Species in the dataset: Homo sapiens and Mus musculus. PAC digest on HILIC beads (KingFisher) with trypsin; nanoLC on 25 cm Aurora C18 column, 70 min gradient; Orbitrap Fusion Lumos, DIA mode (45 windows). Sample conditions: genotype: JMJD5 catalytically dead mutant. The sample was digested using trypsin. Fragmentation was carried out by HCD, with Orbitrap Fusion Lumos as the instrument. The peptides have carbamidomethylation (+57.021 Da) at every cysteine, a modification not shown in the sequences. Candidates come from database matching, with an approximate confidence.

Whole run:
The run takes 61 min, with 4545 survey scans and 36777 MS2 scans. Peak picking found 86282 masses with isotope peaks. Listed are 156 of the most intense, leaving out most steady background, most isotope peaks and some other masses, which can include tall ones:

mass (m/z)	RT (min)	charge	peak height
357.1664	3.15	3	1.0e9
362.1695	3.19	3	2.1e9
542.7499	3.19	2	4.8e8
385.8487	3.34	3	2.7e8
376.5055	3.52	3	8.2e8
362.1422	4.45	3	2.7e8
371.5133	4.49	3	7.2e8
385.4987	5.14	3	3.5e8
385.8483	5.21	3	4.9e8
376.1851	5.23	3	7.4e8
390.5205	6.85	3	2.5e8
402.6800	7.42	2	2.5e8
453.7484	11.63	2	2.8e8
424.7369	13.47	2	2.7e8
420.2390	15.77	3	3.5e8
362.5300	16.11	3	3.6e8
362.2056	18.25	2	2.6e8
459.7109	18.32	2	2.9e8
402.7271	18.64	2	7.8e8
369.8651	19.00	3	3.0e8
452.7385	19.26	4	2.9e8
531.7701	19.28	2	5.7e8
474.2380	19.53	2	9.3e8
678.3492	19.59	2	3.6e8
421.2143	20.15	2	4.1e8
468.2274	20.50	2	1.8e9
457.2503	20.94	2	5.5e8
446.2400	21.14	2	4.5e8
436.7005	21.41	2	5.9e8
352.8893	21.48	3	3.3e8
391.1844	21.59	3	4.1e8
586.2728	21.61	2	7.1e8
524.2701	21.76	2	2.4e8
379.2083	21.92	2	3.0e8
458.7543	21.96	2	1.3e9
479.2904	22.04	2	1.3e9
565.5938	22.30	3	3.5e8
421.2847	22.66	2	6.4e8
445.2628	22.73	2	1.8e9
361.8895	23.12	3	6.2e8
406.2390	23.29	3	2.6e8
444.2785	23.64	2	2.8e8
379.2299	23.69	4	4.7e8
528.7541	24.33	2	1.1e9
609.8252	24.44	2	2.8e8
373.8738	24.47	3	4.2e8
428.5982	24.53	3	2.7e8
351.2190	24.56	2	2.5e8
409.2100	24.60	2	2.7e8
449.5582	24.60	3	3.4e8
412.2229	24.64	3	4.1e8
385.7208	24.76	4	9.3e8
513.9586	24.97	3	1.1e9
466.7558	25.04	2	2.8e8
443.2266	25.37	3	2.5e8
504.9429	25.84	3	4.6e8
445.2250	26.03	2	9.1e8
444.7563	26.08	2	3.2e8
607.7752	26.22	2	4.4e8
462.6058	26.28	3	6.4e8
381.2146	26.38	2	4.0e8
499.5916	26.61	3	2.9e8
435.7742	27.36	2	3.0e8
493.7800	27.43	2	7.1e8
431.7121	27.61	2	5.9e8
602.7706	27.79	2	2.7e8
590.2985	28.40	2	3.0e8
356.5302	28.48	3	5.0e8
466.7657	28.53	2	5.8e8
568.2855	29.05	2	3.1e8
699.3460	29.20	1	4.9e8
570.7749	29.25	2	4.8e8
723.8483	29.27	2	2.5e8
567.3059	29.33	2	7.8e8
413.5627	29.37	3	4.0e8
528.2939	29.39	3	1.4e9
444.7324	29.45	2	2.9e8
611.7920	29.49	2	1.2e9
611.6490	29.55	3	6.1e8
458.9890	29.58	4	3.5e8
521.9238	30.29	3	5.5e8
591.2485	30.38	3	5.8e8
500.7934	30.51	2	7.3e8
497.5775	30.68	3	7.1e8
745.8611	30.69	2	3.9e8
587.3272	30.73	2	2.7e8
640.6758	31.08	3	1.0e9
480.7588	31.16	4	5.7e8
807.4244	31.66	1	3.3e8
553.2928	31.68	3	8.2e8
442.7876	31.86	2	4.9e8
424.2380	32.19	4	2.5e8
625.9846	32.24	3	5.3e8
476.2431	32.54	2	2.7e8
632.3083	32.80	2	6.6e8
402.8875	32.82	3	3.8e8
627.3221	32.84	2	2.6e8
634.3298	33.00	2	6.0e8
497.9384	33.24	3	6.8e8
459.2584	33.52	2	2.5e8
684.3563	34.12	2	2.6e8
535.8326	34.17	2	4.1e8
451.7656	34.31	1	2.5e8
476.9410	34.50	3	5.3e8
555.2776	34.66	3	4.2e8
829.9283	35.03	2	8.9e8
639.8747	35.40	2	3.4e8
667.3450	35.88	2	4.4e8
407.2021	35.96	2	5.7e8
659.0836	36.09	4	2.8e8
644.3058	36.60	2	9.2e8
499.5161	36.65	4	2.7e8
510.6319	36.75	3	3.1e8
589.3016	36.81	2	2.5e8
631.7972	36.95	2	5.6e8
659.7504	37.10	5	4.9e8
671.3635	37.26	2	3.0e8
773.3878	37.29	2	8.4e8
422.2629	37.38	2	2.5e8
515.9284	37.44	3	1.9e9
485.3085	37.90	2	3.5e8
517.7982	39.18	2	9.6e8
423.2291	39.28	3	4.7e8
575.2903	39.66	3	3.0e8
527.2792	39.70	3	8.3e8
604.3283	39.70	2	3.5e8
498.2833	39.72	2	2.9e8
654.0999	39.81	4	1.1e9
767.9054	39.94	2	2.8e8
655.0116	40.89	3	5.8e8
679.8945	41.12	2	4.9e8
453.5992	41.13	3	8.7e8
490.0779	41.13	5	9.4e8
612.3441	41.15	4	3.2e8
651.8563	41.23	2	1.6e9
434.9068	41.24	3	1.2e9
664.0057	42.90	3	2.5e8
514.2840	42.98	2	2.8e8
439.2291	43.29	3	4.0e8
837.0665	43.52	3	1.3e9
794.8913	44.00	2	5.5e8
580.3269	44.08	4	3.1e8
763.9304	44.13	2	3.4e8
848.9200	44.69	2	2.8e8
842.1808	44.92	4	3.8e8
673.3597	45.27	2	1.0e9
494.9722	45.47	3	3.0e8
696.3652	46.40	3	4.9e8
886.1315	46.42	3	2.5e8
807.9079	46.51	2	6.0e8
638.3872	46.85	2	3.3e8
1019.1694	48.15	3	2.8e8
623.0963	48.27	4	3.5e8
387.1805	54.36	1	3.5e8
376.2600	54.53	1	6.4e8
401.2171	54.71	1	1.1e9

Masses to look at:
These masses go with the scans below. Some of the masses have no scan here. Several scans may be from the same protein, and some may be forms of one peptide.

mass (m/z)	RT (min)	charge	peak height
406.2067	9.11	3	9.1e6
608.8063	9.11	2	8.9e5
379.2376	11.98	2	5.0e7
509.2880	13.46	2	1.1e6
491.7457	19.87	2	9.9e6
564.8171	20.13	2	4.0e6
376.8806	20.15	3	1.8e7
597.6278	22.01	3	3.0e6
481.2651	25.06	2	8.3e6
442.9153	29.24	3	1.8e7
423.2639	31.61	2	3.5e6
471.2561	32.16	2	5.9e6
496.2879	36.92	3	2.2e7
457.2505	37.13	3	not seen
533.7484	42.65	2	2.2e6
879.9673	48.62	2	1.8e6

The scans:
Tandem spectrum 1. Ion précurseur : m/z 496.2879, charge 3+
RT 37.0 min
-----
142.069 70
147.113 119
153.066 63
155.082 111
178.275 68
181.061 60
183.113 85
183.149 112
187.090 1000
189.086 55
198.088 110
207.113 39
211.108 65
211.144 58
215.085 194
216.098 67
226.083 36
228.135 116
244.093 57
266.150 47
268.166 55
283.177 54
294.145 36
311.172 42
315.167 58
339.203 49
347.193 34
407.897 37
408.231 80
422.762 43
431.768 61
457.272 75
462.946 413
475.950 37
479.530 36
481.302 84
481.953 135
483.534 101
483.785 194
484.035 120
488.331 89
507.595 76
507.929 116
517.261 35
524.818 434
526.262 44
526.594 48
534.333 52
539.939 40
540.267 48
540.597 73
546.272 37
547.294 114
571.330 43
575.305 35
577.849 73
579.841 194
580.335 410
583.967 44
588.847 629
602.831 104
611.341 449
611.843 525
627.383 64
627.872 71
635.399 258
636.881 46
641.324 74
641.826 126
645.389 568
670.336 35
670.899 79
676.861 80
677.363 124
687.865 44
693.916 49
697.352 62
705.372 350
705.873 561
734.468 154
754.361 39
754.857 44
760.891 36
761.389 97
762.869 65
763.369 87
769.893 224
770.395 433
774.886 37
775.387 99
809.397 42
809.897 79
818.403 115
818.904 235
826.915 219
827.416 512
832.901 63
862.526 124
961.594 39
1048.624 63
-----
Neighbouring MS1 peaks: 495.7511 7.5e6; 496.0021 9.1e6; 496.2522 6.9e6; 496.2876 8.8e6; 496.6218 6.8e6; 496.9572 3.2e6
Proposed sequence: [Carbamyl]-GPLQSVQVFGRKK
Certainty: moderate, 65%
Peak assignments:
- y(1), 147.113
- y(4), 488.331
- y(5), 635.399
- y(6), 734.468
- y(7), 862.526
- y(7)++, 431.768
- y(8), 961.594
- y(8)++, 481.302
- y(9), 1048.624
- y(9)++, 524.818
- y(10)++, 588.847
- y(11)++, 645.389
- y(12)++, 693.916
- y(12)+++, 462.946
- b(2), 198.088
- b(3), 311.172
- b(5), 526.262
- y(10)-H2O++, 579.841
- y(10)-NH3++, 580.335
- y(11)-NH3++, 636.881
- a(3), 283.177
- internal-QSV, 315.167
- internal-PLQ, 339.203

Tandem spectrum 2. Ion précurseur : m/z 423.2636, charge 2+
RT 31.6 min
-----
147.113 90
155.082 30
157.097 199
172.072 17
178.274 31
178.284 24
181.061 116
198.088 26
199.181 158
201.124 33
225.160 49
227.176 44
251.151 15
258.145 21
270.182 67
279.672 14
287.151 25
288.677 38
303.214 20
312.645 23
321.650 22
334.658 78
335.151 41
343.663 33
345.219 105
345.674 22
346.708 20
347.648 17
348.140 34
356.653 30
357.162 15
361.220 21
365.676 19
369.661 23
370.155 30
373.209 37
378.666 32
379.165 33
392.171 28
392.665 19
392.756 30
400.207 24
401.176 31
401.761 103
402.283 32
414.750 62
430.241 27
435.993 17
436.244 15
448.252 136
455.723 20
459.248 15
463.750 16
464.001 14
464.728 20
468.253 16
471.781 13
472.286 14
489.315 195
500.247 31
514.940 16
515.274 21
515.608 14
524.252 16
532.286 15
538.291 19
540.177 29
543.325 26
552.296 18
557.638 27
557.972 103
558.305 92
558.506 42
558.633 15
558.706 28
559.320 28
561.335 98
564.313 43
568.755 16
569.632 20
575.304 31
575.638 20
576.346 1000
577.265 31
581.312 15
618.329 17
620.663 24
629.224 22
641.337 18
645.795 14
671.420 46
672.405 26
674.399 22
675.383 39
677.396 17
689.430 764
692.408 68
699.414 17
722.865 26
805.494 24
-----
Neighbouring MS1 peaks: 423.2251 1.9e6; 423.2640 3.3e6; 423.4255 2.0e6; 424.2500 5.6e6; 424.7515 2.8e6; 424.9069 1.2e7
Proposed sequence: [Carbamyl]-ILSSVRK
Certainty: high, 85%
Peak assignments:
- y(1), 147.113
- y(2), 303.214
- y(3), 402.283
- y(4), 489.315
- y(5), 576.346
- y(5)++, 288.677
- y(6), 689.430
- y(6)++, 345.219
- b(1), 157.097
- b(2), 270.182
- b(6), 699.414
- y(4)-NH3, 472.286
- y(5)-NH3, 559.320
- y(5)-H2O++, 279.672
- y(6)-H2O, 671.420
- y(6)-NH3, 672.405
- parent-NH3++, 414.750
- internal-LS, 201.124
- internal-SSVR, 430.241

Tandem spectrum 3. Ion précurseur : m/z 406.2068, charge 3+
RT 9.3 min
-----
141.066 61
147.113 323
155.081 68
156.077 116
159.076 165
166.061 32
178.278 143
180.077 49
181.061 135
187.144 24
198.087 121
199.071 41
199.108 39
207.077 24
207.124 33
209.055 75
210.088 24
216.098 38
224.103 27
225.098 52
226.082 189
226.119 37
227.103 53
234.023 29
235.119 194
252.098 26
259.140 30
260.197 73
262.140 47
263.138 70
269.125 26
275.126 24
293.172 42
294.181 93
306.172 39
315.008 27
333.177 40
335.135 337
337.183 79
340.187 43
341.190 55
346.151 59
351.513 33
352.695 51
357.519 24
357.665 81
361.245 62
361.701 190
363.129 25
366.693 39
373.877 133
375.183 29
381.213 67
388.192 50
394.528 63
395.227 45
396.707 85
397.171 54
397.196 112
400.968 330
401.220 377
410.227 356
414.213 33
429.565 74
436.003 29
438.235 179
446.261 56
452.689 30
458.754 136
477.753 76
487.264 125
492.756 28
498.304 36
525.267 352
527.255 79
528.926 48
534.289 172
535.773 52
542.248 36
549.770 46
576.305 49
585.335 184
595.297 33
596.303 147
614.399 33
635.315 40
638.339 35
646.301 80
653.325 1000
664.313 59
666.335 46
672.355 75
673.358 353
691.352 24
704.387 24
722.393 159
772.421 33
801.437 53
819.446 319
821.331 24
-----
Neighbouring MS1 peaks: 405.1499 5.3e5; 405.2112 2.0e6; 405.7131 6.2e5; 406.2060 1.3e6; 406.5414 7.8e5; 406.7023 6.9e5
Proposed sequence: ENGPPHSHTLK
Certainty: very high, 99%
Peak assignments:
- y(1), 147.113
- y(2), 260.197
- y(3), 361.245
- y(4), 498.304
- y(5), 585.335
- y(5)++, 293.172
- y(6), 722.393
- y(6)++, 361.701
- y(7), 819.446
- y(7)++, 410.227
- y(8)++, 458.754
- y(8)+++, 306.172
- y(9)++, 487.264
- y(6)-H2O, 704.387
- y(6)-H2O++, 352.695
- y(7)-H2O, 801.437
- y(7)-H2O++, 401.220
- y(10)-NH3++, 535.773
- b(2)-H2O, 226.082
- a(2), 216.098
- internal-NGP, 269.125

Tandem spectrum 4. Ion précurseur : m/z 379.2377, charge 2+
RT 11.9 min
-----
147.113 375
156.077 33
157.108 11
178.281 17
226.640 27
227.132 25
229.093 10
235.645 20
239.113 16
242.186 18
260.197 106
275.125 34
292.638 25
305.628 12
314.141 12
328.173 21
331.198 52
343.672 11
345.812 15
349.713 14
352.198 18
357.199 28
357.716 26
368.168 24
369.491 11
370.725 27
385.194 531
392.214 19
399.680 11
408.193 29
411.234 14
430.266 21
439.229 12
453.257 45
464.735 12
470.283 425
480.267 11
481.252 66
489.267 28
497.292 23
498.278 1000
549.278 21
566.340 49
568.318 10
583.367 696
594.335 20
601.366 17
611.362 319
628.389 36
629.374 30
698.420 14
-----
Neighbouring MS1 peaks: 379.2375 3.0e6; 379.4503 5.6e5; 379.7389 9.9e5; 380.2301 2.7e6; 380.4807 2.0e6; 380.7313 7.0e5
Proposed sequence: RGNGLIK
Certainty: very high, 99%
Peak assignments:
- y(1), 147.113
- y(2), 260.197
- y(6), 601.366
- b(3), 328.173
- b(4), 385.194
- b(5), 498.278
- b(6), 611.362
- y(2)-H2O, 242.186
- b(4)-NH3, 368.168
- b(5)-H2O, 480.267
- b(5)-NH3, 481.252
- b(6)-NH3, 594.335
- a(4), 357.199
- a(5), 470.283
- a(6), 583.367
- parent-NH3++, 370.725
- internal-GNG, 229.093

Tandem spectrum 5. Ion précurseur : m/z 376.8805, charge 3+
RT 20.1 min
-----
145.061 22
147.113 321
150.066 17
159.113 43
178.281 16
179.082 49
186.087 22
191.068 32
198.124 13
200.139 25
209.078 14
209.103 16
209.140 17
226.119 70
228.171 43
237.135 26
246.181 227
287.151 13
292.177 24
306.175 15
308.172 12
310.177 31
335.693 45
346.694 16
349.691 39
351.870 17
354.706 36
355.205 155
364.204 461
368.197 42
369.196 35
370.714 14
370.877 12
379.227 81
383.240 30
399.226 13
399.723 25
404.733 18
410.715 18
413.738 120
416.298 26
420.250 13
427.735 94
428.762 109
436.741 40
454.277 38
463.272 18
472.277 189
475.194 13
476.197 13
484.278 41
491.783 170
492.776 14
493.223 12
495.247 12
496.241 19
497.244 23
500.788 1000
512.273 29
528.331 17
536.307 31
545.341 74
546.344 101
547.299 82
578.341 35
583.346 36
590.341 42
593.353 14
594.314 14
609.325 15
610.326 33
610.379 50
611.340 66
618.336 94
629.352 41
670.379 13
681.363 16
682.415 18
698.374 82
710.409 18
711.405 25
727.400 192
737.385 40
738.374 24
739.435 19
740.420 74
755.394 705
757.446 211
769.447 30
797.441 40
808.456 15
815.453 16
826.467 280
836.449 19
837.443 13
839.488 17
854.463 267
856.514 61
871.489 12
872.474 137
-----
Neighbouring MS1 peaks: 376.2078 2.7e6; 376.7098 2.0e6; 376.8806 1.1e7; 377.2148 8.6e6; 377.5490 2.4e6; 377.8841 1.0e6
Proposed sequence: GAGSVFRAHVK
Certainty: very high, 99%
Peak assignments:
- y(1), 147.113
- y(2), 246.181
- y(3), 383.240
- y(4), 454.277
- y(5), 610.379
- y(6), 757.446
- y(6)++, 379.227
- y(7), 856.514
- y(7)++, 428.762
- y(8)++, 472.277
- y(9)++, 500.788
- y(10)++, 536.307
- b(3), 186.087
- y(2)-H2O, 228.171
- y(5)-NH3, 593.353
- y(6)-NH3, 740.420
- y(6)-NH3++, 370.714
- y(7)-NH3, 839.488
- y(7)-NH3++, 420.250
- y(8)-H2O++, 463.272
- y(9)-H2O++, 491.783
- parent-H2O+++, 370.877
- internal-AHV, 308.172
- internal-FRAH, 512.273

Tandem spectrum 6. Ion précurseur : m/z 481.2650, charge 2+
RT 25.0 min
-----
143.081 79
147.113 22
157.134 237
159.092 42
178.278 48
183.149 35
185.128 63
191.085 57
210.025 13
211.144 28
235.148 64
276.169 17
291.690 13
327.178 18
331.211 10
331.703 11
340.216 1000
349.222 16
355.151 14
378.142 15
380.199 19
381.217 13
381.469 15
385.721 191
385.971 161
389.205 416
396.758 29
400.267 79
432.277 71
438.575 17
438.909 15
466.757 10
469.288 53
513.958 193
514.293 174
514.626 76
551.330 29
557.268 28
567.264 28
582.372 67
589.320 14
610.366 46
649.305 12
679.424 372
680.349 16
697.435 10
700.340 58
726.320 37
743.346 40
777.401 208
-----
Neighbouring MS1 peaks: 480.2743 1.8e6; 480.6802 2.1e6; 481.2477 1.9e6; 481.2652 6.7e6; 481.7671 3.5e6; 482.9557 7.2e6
Proposed sequence: ALPLS[Phospho]PRK
Certainty: very high, 99%
Peak assignments:
- y(1), 147.113
- y(3), 400.267
- y(4), 567.264
- y(5), 680.349
- y(6), 777.401
- y(6)++, 389.205
- b(2), 185.128
- y(4)-H3PO4, 469.288
- y(4)-H3PO4++, 235.148
- y(5)-H3PO4, 582.372
- y(5)-H3PO4++, 291.690
- y(6)-H3PO4, 679.424
- y(6)-H3PO4++, 340.216
- y(6)-H2O++, 380.199
- y(7)-H3PO4++, 396.758
- a(2), 157.134
- parent-H3PO4++, 432.277
- internal-LP-CO, 183.149
- internal-LP, 211.144
- internal-PLS[Phospho], 378.142

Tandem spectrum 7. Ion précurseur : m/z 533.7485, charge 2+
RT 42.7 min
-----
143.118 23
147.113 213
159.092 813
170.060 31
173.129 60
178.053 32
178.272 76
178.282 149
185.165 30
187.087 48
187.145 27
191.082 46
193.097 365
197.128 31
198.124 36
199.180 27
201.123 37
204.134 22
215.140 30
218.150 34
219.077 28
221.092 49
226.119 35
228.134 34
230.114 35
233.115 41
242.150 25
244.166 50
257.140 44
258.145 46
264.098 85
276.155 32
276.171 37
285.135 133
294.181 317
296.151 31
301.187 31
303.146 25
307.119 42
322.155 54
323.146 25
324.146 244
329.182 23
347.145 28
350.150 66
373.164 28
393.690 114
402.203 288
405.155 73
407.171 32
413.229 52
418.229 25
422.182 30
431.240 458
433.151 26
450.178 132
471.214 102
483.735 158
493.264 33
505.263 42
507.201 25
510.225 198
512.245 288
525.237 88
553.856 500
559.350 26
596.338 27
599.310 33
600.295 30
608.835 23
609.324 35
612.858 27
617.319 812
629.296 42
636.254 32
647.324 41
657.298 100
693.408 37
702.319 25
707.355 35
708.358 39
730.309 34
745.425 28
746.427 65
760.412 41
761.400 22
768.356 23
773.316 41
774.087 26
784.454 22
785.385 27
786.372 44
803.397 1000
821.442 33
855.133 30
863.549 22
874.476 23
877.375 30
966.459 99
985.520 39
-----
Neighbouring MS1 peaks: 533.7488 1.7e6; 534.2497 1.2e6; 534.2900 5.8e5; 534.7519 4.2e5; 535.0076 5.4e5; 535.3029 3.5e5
Proposed sequence: [Carbamyl]-GYWWHFK
Certainty: high, 90%
Peak assignments:
- y(1), 147.113
- y(2), 294.181
- y(3), 431.240
- y(4), 617.319
- y(5), 803.397
- y(5)++, 402.203
- y(6), 966.459
- y(6)++, 483.735
- b(2), 264.098
- b(3), 450.178
- b(4), 636.254
- b(5), 773.316
- y(2)-H2O, 276.171
- y(3)-H2O, 413.229
- y(4)-H2O, 599.310
- y(4)-NH3, 600.295
- y(5)-NH3, 786.372
- y(5)-NH3++, 393.690
- a(3), 422.182
- parent-NH3++, 525.237
- internal-HF-CO, 257.140
- internal-HF, 285.135
- internal-WH-CO, 296.151
- internal-YW-CO, 322.155
- internal-WH, 324.146
- internal-YW, 350.150
- internal-WW, 373.164
- internal-WHF, 471.214
- internal-WWH, 510.225
- internal-WWHF, 657.298
- Imm-W, 159.092

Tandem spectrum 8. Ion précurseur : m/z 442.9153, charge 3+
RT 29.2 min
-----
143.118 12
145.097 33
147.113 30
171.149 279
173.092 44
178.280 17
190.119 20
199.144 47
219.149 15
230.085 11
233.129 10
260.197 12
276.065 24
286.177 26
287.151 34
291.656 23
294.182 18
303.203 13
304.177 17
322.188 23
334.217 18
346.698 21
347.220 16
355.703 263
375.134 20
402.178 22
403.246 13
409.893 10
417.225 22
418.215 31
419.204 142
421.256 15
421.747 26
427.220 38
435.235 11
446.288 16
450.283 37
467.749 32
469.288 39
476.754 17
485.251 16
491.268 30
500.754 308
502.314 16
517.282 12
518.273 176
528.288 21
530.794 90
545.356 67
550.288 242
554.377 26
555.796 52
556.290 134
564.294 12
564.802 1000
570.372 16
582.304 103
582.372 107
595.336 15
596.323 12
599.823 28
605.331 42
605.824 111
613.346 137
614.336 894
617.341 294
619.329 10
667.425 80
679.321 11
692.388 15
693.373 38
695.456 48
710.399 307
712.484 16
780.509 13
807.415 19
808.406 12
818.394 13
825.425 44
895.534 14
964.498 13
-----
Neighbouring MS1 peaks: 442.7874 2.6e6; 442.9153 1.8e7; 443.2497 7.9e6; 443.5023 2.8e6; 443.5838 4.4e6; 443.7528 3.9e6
Proposed sequence: VVFRDPYRFK
Certainty: very high, 99%
Peak assignments:
- y(1), 147.113
- y(2), 294.182
- y(3), 450.283
- y(4), 613.346
- y(5), 710.399
- y(5)++, 355.703
- y(6), 825.425
- y(7)++, 491.268
- y(8)++, 564.802
- y(9)++, 614.336
- y(9)+++, 409.893
- b(2), 199.144
- b(4), 502.314
- b(5), 617.341
- b(8)++, 517.282
- y(4)-H2O, 595.336
- y(4)-NH3, 596.323
- y(5)-NH3, 693.373
- y(6)-H2O, 807.415
- y(6)-NH3, 808.406
- y(7)-NH3, 964.498
- y(8)-H2O++, 555.796
- y(8)-NH3++, 556.290
- y(9)-H2O++, 605.331
- y(9)-NH3++, 605.824
- b(9)-NH3++, 582.304
- a(2), 171.149
- internal-FR, 304.177
- internal-VFR, 403.246
- internal-PYR, 417.225
- internal-FRD, 419.204
- internal-VFRD, 518.273
- internal-PYRF, 564.294

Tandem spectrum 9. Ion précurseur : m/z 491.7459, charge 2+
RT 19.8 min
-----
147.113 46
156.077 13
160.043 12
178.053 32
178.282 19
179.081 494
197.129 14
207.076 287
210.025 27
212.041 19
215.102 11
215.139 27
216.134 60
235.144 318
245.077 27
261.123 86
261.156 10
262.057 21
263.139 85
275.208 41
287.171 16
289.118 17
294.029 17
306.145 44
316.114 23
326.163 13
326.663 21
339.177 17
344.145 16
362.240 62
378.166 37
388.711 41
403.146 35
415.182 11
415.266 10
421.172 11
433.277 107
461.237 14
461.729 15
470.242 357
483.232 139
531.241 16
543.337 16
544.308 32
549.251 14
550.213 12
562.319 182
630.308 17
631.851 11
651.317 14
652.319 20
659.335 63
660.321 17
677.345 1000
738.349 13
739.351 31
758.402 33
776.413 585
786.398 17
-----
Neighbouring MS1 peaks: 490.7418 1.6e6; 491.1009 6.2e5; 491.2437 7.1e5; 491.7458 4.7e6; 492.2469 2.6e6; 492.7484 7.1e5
Proposed sequence: [Carbamyl]-YVDEASKK
Certainty: moderate, 80%
Peak assignments:
- y(1), 147.113
- y(2), 275.208
- y(3), 362.240
- y(4), 433.277
- y(5), 562.319
- y(6), 677.345
- y(6)++, 339.177
- y(7), 776.413
- y(7)++, 388.711
- b(1), 207.076
- b(2), 306.145
- b(3), 421.172
- b(4), 550.213
- y(4)-H2O, 415.266
- y(5)-H2O, 544.308
- y(6)-H2O, 659.335
- y(6)-NH3, 660.321
- y(7)-H2O, 758.402
- a(1), 179.081
- parent-NH3++, 483.232
- internal-VD, 215.102
- internal-SK, 216.134
- internal-DE, 245.077
- internal-ASK, 287.171
- internal-DEA, 316.114
- internal-VDE, 344.145
- internal-DEAS, 403.146
- internal-VDEA, 415.182

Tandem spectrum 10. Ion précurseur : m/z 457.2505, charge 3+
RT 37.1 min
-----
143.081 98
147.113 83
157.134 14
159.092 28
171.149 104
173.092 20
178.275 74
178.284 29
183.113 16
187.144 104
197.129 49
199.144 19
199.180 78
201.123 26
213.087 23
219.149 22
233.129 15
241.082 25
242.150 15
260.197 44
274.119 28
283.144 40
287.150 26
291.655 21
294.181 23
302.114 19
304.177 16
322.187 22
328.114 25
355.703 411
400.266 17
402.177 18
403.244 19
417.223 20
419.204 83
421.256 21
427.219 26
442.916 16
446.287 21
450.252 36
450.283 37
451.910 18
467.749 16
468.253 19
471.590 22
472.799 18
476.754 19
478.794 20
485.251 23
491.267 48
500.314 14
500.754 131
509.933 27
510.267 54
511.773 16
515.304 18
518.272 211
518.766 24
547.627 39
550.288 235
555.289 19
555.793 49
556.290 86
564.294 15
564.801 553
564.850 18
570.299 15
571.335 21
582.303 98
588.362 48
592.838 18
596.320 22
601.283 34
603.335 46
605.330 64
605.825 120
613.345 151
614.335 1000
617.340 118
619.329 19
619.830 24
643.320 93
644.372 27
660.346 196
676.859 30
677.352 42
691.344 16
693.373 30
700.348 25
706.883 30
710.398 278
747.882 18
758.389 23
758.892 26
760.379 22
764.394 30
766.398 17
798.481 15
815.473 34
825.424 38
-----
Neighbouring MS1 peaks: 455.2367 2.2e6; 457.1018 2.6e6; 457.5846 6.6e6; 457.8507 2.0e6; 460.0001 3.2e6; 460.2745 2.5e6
Against scan 8, this peptide measures about 43.01 Da heavier. Recurring here: that scan's y(3), y(4), y(5), y(5)++, y(6), y(7)++, y(8)++ and y(9)++. Moved by the same mass: scan 8's b(2) to 242.150, b(5) to 660.346.
Proposed sequence: [Carbamyl]-VVFRDPYRFK
Certainty: high, 90%
Peak assignments:
- y(1), 147.113
- y(2), 294.181
- y(3), 450.283
- y(4), 613.345
- y(5), 710.398
- y(5)++, 355.703
- y(6), 825.424
- y(7)++, 491.267
- y(8)++, 564.801
- y(9)++, 614.335
- b(1), 143.081
- b(2), 242.150
- b(5), 660.346
- y(4)-NH3, 596.320
- y(5)-NH3, 693.373
- y(8)-H2O++, 555.793
- y(8)-NH3++, 556.290
- y(9)-H2O++, 605.330
- y(9)-NH3++, 605.825
- b(5)-NH3, 643.320
- internal-DP, 213.087
- internal-FR, 304.177
- internal-VFR, 403.244
- internal-PYR, 417.223
- internal-FRD, 419.204
- internal-VFRD, 518.272
- internal-PYRF, 564.294

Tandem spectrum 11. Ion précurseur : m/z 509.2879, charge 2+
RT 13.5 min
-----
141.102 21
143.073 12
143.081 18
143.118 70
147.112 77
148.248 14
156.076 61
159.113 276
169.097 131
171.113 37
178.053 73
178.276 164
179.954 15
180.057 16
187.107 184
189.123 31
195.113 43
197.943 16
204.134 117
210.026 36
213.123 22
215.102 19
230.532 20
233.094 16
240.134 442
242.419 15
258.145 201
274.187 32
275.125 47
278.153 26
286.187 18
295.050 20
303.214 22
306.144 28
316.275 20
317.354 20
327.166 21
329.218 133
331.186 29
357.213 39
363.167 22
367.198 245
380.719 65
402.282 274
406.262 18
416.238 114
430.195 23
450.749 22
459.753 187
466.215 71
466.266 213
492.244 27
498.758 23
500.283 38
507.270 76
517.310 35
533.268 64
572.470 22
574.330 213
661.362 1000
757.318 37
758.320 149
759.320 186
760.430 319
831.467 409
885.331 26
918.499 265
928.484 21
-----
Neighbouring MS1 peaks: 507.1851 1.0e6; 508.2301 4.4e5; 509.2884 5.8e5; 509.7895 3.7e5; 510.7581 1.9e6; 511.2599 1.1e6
Proposed sequence: VSAVSGDVRK
Certainty: very high, 99%
Peak assignments:
- y(1), 147.112
- y(2), 303.214
- y(3), 402.282
- y(4), 517.310
- y(5), 574.330
- y(6), 661.362
- y(6)++, 331.186
- y(7), 760.430
- y(7)++, 380.719
- y(8), 831.467
- y(8)++, 416.238
- y(9), 918.499
- y(9)++, 459.753
- b(2), 187.107
- b(3), 258.145
- b(4), 357.213
- y(2)-NH3, 286.187
- y(9)-H2O++, 450.749
- b(2)-H2O, 169.097
- b(3)-H2O, 240.134
- a(2), 159.113
- a(4), 329.218
- parent-H2O++, 500.283
- internal-AV-CO, 143.118
- internal-AV, 171.113
- internal-DV, 215.102

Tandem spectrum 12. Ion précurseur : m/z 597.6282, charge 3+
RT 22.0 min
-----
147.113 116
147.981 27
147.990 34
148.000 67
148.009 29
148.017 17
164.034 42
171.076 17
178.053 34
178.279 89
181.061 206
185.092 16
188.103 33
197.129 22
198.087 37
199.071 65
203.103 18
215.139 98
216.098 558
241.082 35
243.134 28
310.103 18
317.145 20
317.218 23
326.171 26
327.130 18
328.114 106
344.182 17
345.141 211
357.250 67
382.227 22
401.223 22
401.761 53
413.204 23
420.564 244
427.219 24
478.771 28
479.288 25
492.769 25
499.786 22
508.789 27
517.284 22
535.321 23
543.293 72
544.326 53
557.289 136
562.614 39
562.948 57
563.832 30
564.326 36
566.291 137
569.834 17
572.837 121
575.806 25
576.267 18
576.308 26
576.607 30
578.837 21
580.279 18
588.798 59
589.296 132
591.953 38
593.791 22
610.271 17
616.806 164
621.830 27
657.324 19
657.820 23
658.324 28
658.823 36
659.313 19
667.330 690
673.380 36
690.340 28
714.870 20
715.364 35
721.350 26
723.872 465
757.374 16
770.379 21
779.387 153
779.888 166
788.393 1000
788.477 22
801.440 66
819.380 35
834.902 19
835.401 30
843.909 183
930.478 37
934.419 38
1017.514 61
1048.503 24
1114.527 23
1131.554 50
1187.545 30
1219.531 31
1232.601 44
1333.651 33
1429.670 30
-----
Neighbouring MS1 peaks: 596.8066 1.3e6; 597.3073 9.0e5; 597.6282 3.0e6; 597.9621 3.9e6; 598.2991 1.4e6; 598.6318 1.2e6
Proposed sequence: SQEITTNSEQRCPLK
Certainty: very high, 99%
Peak assignments:
- y(1), 147.113
- y(3), 357.250
- y(4), 517.284
- y(5), 673.380
- y(6), 801.440
- y(6)++, 401.223
- y(7), 930.478
- y(8), 1017.514
- y(9), 1131.554
- y(10), 1232.601
- y(10)++, 616.806
- y(11), 1333.651
- y(11)++, 667.330
- y(12)++, 723.872
- y(13)++, 788.393
- b(2), 216.098
- b(3), 345.141
- y(9)-NH3, 1114.527
- y(11)-H2O++, 658.324
- y(11)-NH3++, 658.823
- y(12)-H2O++, 714.870
- y(12)-NH3++, 715.364
- y(13)-H2O++, 779.387
- y(14)-NH3++, 843.909
- b(2)-H2O, 198.087
- b(2)-NH3, 199.071
- b(3)-H2O, 327.130
- b(3)-NH3, 328.114
- a(2), 188.103
- a(3), 317.145
- parent-NH3+++, 591.953
- internal-TT-H2O, 185.092
- internal-IT-H2O, 197.129
- internal-TT, 203.103
- internal-IT, 215.139
- internal-EI, 243.134
- internal-EIT-H2O, 326.171
- internal-EIT, 344.182
- y(13)-H2O++ iso1, 779.888

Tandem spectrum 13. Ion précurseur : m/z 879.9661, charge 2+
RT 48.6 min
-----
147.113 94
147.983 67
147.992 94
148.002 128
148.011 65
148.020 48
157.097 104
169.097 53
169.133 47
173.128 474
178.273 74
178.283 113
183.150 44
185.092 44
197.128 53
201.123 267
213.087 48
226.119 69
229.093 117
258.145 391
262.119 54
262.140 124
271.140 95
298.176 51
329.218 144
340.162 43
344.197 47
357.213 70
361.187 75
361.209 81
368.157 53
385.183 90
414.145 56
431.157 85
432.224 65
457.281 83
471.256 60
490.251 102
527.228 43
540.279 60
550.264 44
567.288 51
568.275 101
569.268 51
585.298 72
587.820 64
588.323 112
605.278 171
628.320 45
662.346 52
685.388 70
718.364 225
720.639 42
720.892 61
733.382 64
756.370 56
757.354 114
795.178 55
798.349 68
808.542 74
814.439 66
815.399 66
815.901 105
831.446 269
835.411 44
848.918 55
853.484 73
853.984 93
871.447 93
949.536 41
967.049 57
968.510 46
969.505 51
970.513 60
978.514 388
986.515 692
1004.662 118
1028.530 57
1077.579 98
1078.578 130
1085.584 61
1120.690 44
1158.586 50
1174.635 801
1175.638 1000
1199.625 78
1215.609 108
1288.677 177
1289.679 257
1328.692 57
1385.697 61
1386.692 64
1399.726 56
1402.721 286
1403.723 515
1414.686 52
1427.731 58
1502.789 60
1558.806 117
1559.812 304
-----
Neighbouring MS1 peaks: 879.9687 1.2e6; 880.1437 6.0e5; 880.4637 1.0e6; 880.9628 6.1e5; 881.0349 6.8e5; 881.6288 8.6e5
Proposed sequence: TVGVNNPVFLLDEVDK
Certainty: very high, 99%
Peak assignments:
- y(1), 147.113
- y(2), 262.140
- y(3), 361.209
- y(4), 490.251
- y(5), 605.278
- y(6), 718.364
- y(7), 831.446
- y(8), 978.514
- y(9), 1077.579
- y(10), 1174.635
- y(10)++, 587.820
- y(11), 1288.677
- y(12), 1402.721
- y(14), 1558.806
- b(2), 201.123
- b(3), 258.145
- b(4), 357.213
- b(5), 471.256
- b(6), 585.298
- y(12)-NH3, 1385.697
- b(6)-H2O, 567.288
- b(6)-NH3, 568.275
- a(2), 173.128
- a(4), 329.218
- parent-NH3++, 871.447
- internal-GVN, 271.140
- internal-PVF, 344.197
- internal-GVNN, 385.183
- internal-PVFL, 457.281
- internal-PVFLLD, 685.388
- y(9) iso1, 1078.578
- y(10) iso1, 1175.638
- y(11) iso1, 1289.679
- y(12)-NH3 iso1, 1386.692

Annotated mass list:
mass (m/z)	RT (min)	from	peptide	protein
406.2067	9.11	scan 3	ENGPPHSHTLK	CDC6
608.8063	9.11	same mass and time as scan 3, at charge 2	ENGPPHSHTLK	CDC6
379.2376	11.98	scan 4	RGNGLIK	RPS16
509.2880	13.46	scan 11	VSAVSGDVRK	CDC6
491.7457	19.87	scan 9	[Carbamyl]-YVDEASKK (uncertain)	RPS16, if the peptide is right
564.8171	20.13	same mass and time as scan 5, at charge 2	GAGSVFRAHVK	RPL8
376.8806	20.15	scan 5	GAGSVFRAHVK	RPL8
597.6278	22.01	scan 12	SQEITTNSEQRCPLK	CDC6
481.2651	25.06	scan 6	ALPLS[Phospho]PRK	CDC6
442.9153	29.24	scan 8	VVFRDPYRFK	RPL8
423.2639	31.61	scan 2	[Carbamyl]-ILSSVRK	CDC6
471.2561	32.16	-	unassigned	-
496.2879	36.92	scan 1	[Carbamyl]-GPLQSVQVFGRKK (uncertain)	RPS16, if the peptide is right
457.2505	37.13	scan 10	[Carbamyl]-VVFRDPYRFK	RPL8
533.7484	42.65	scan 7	[Carbamyl]-GYWWHFK	MED6
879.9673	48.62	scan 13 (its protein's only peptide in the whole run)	TVGVNNPVFLLDEVDK	LONP2 (rests on one peptide)

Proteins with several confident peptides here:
- Scans 2, 3, 6, 11 and 12: 5 peptides of Cell division control protein 6 homolog (CDC6, Q99741). These scans cover residues 50-57, 82-92, 120-141 and 380-389 of its 560 residues.
- Scans 5, 8 and 10: 2 peptides of Large ribosomal subunit protein uL2 (RPL8, P62917). These scans cover residues 11-21 and 61-70 of its 257 residues.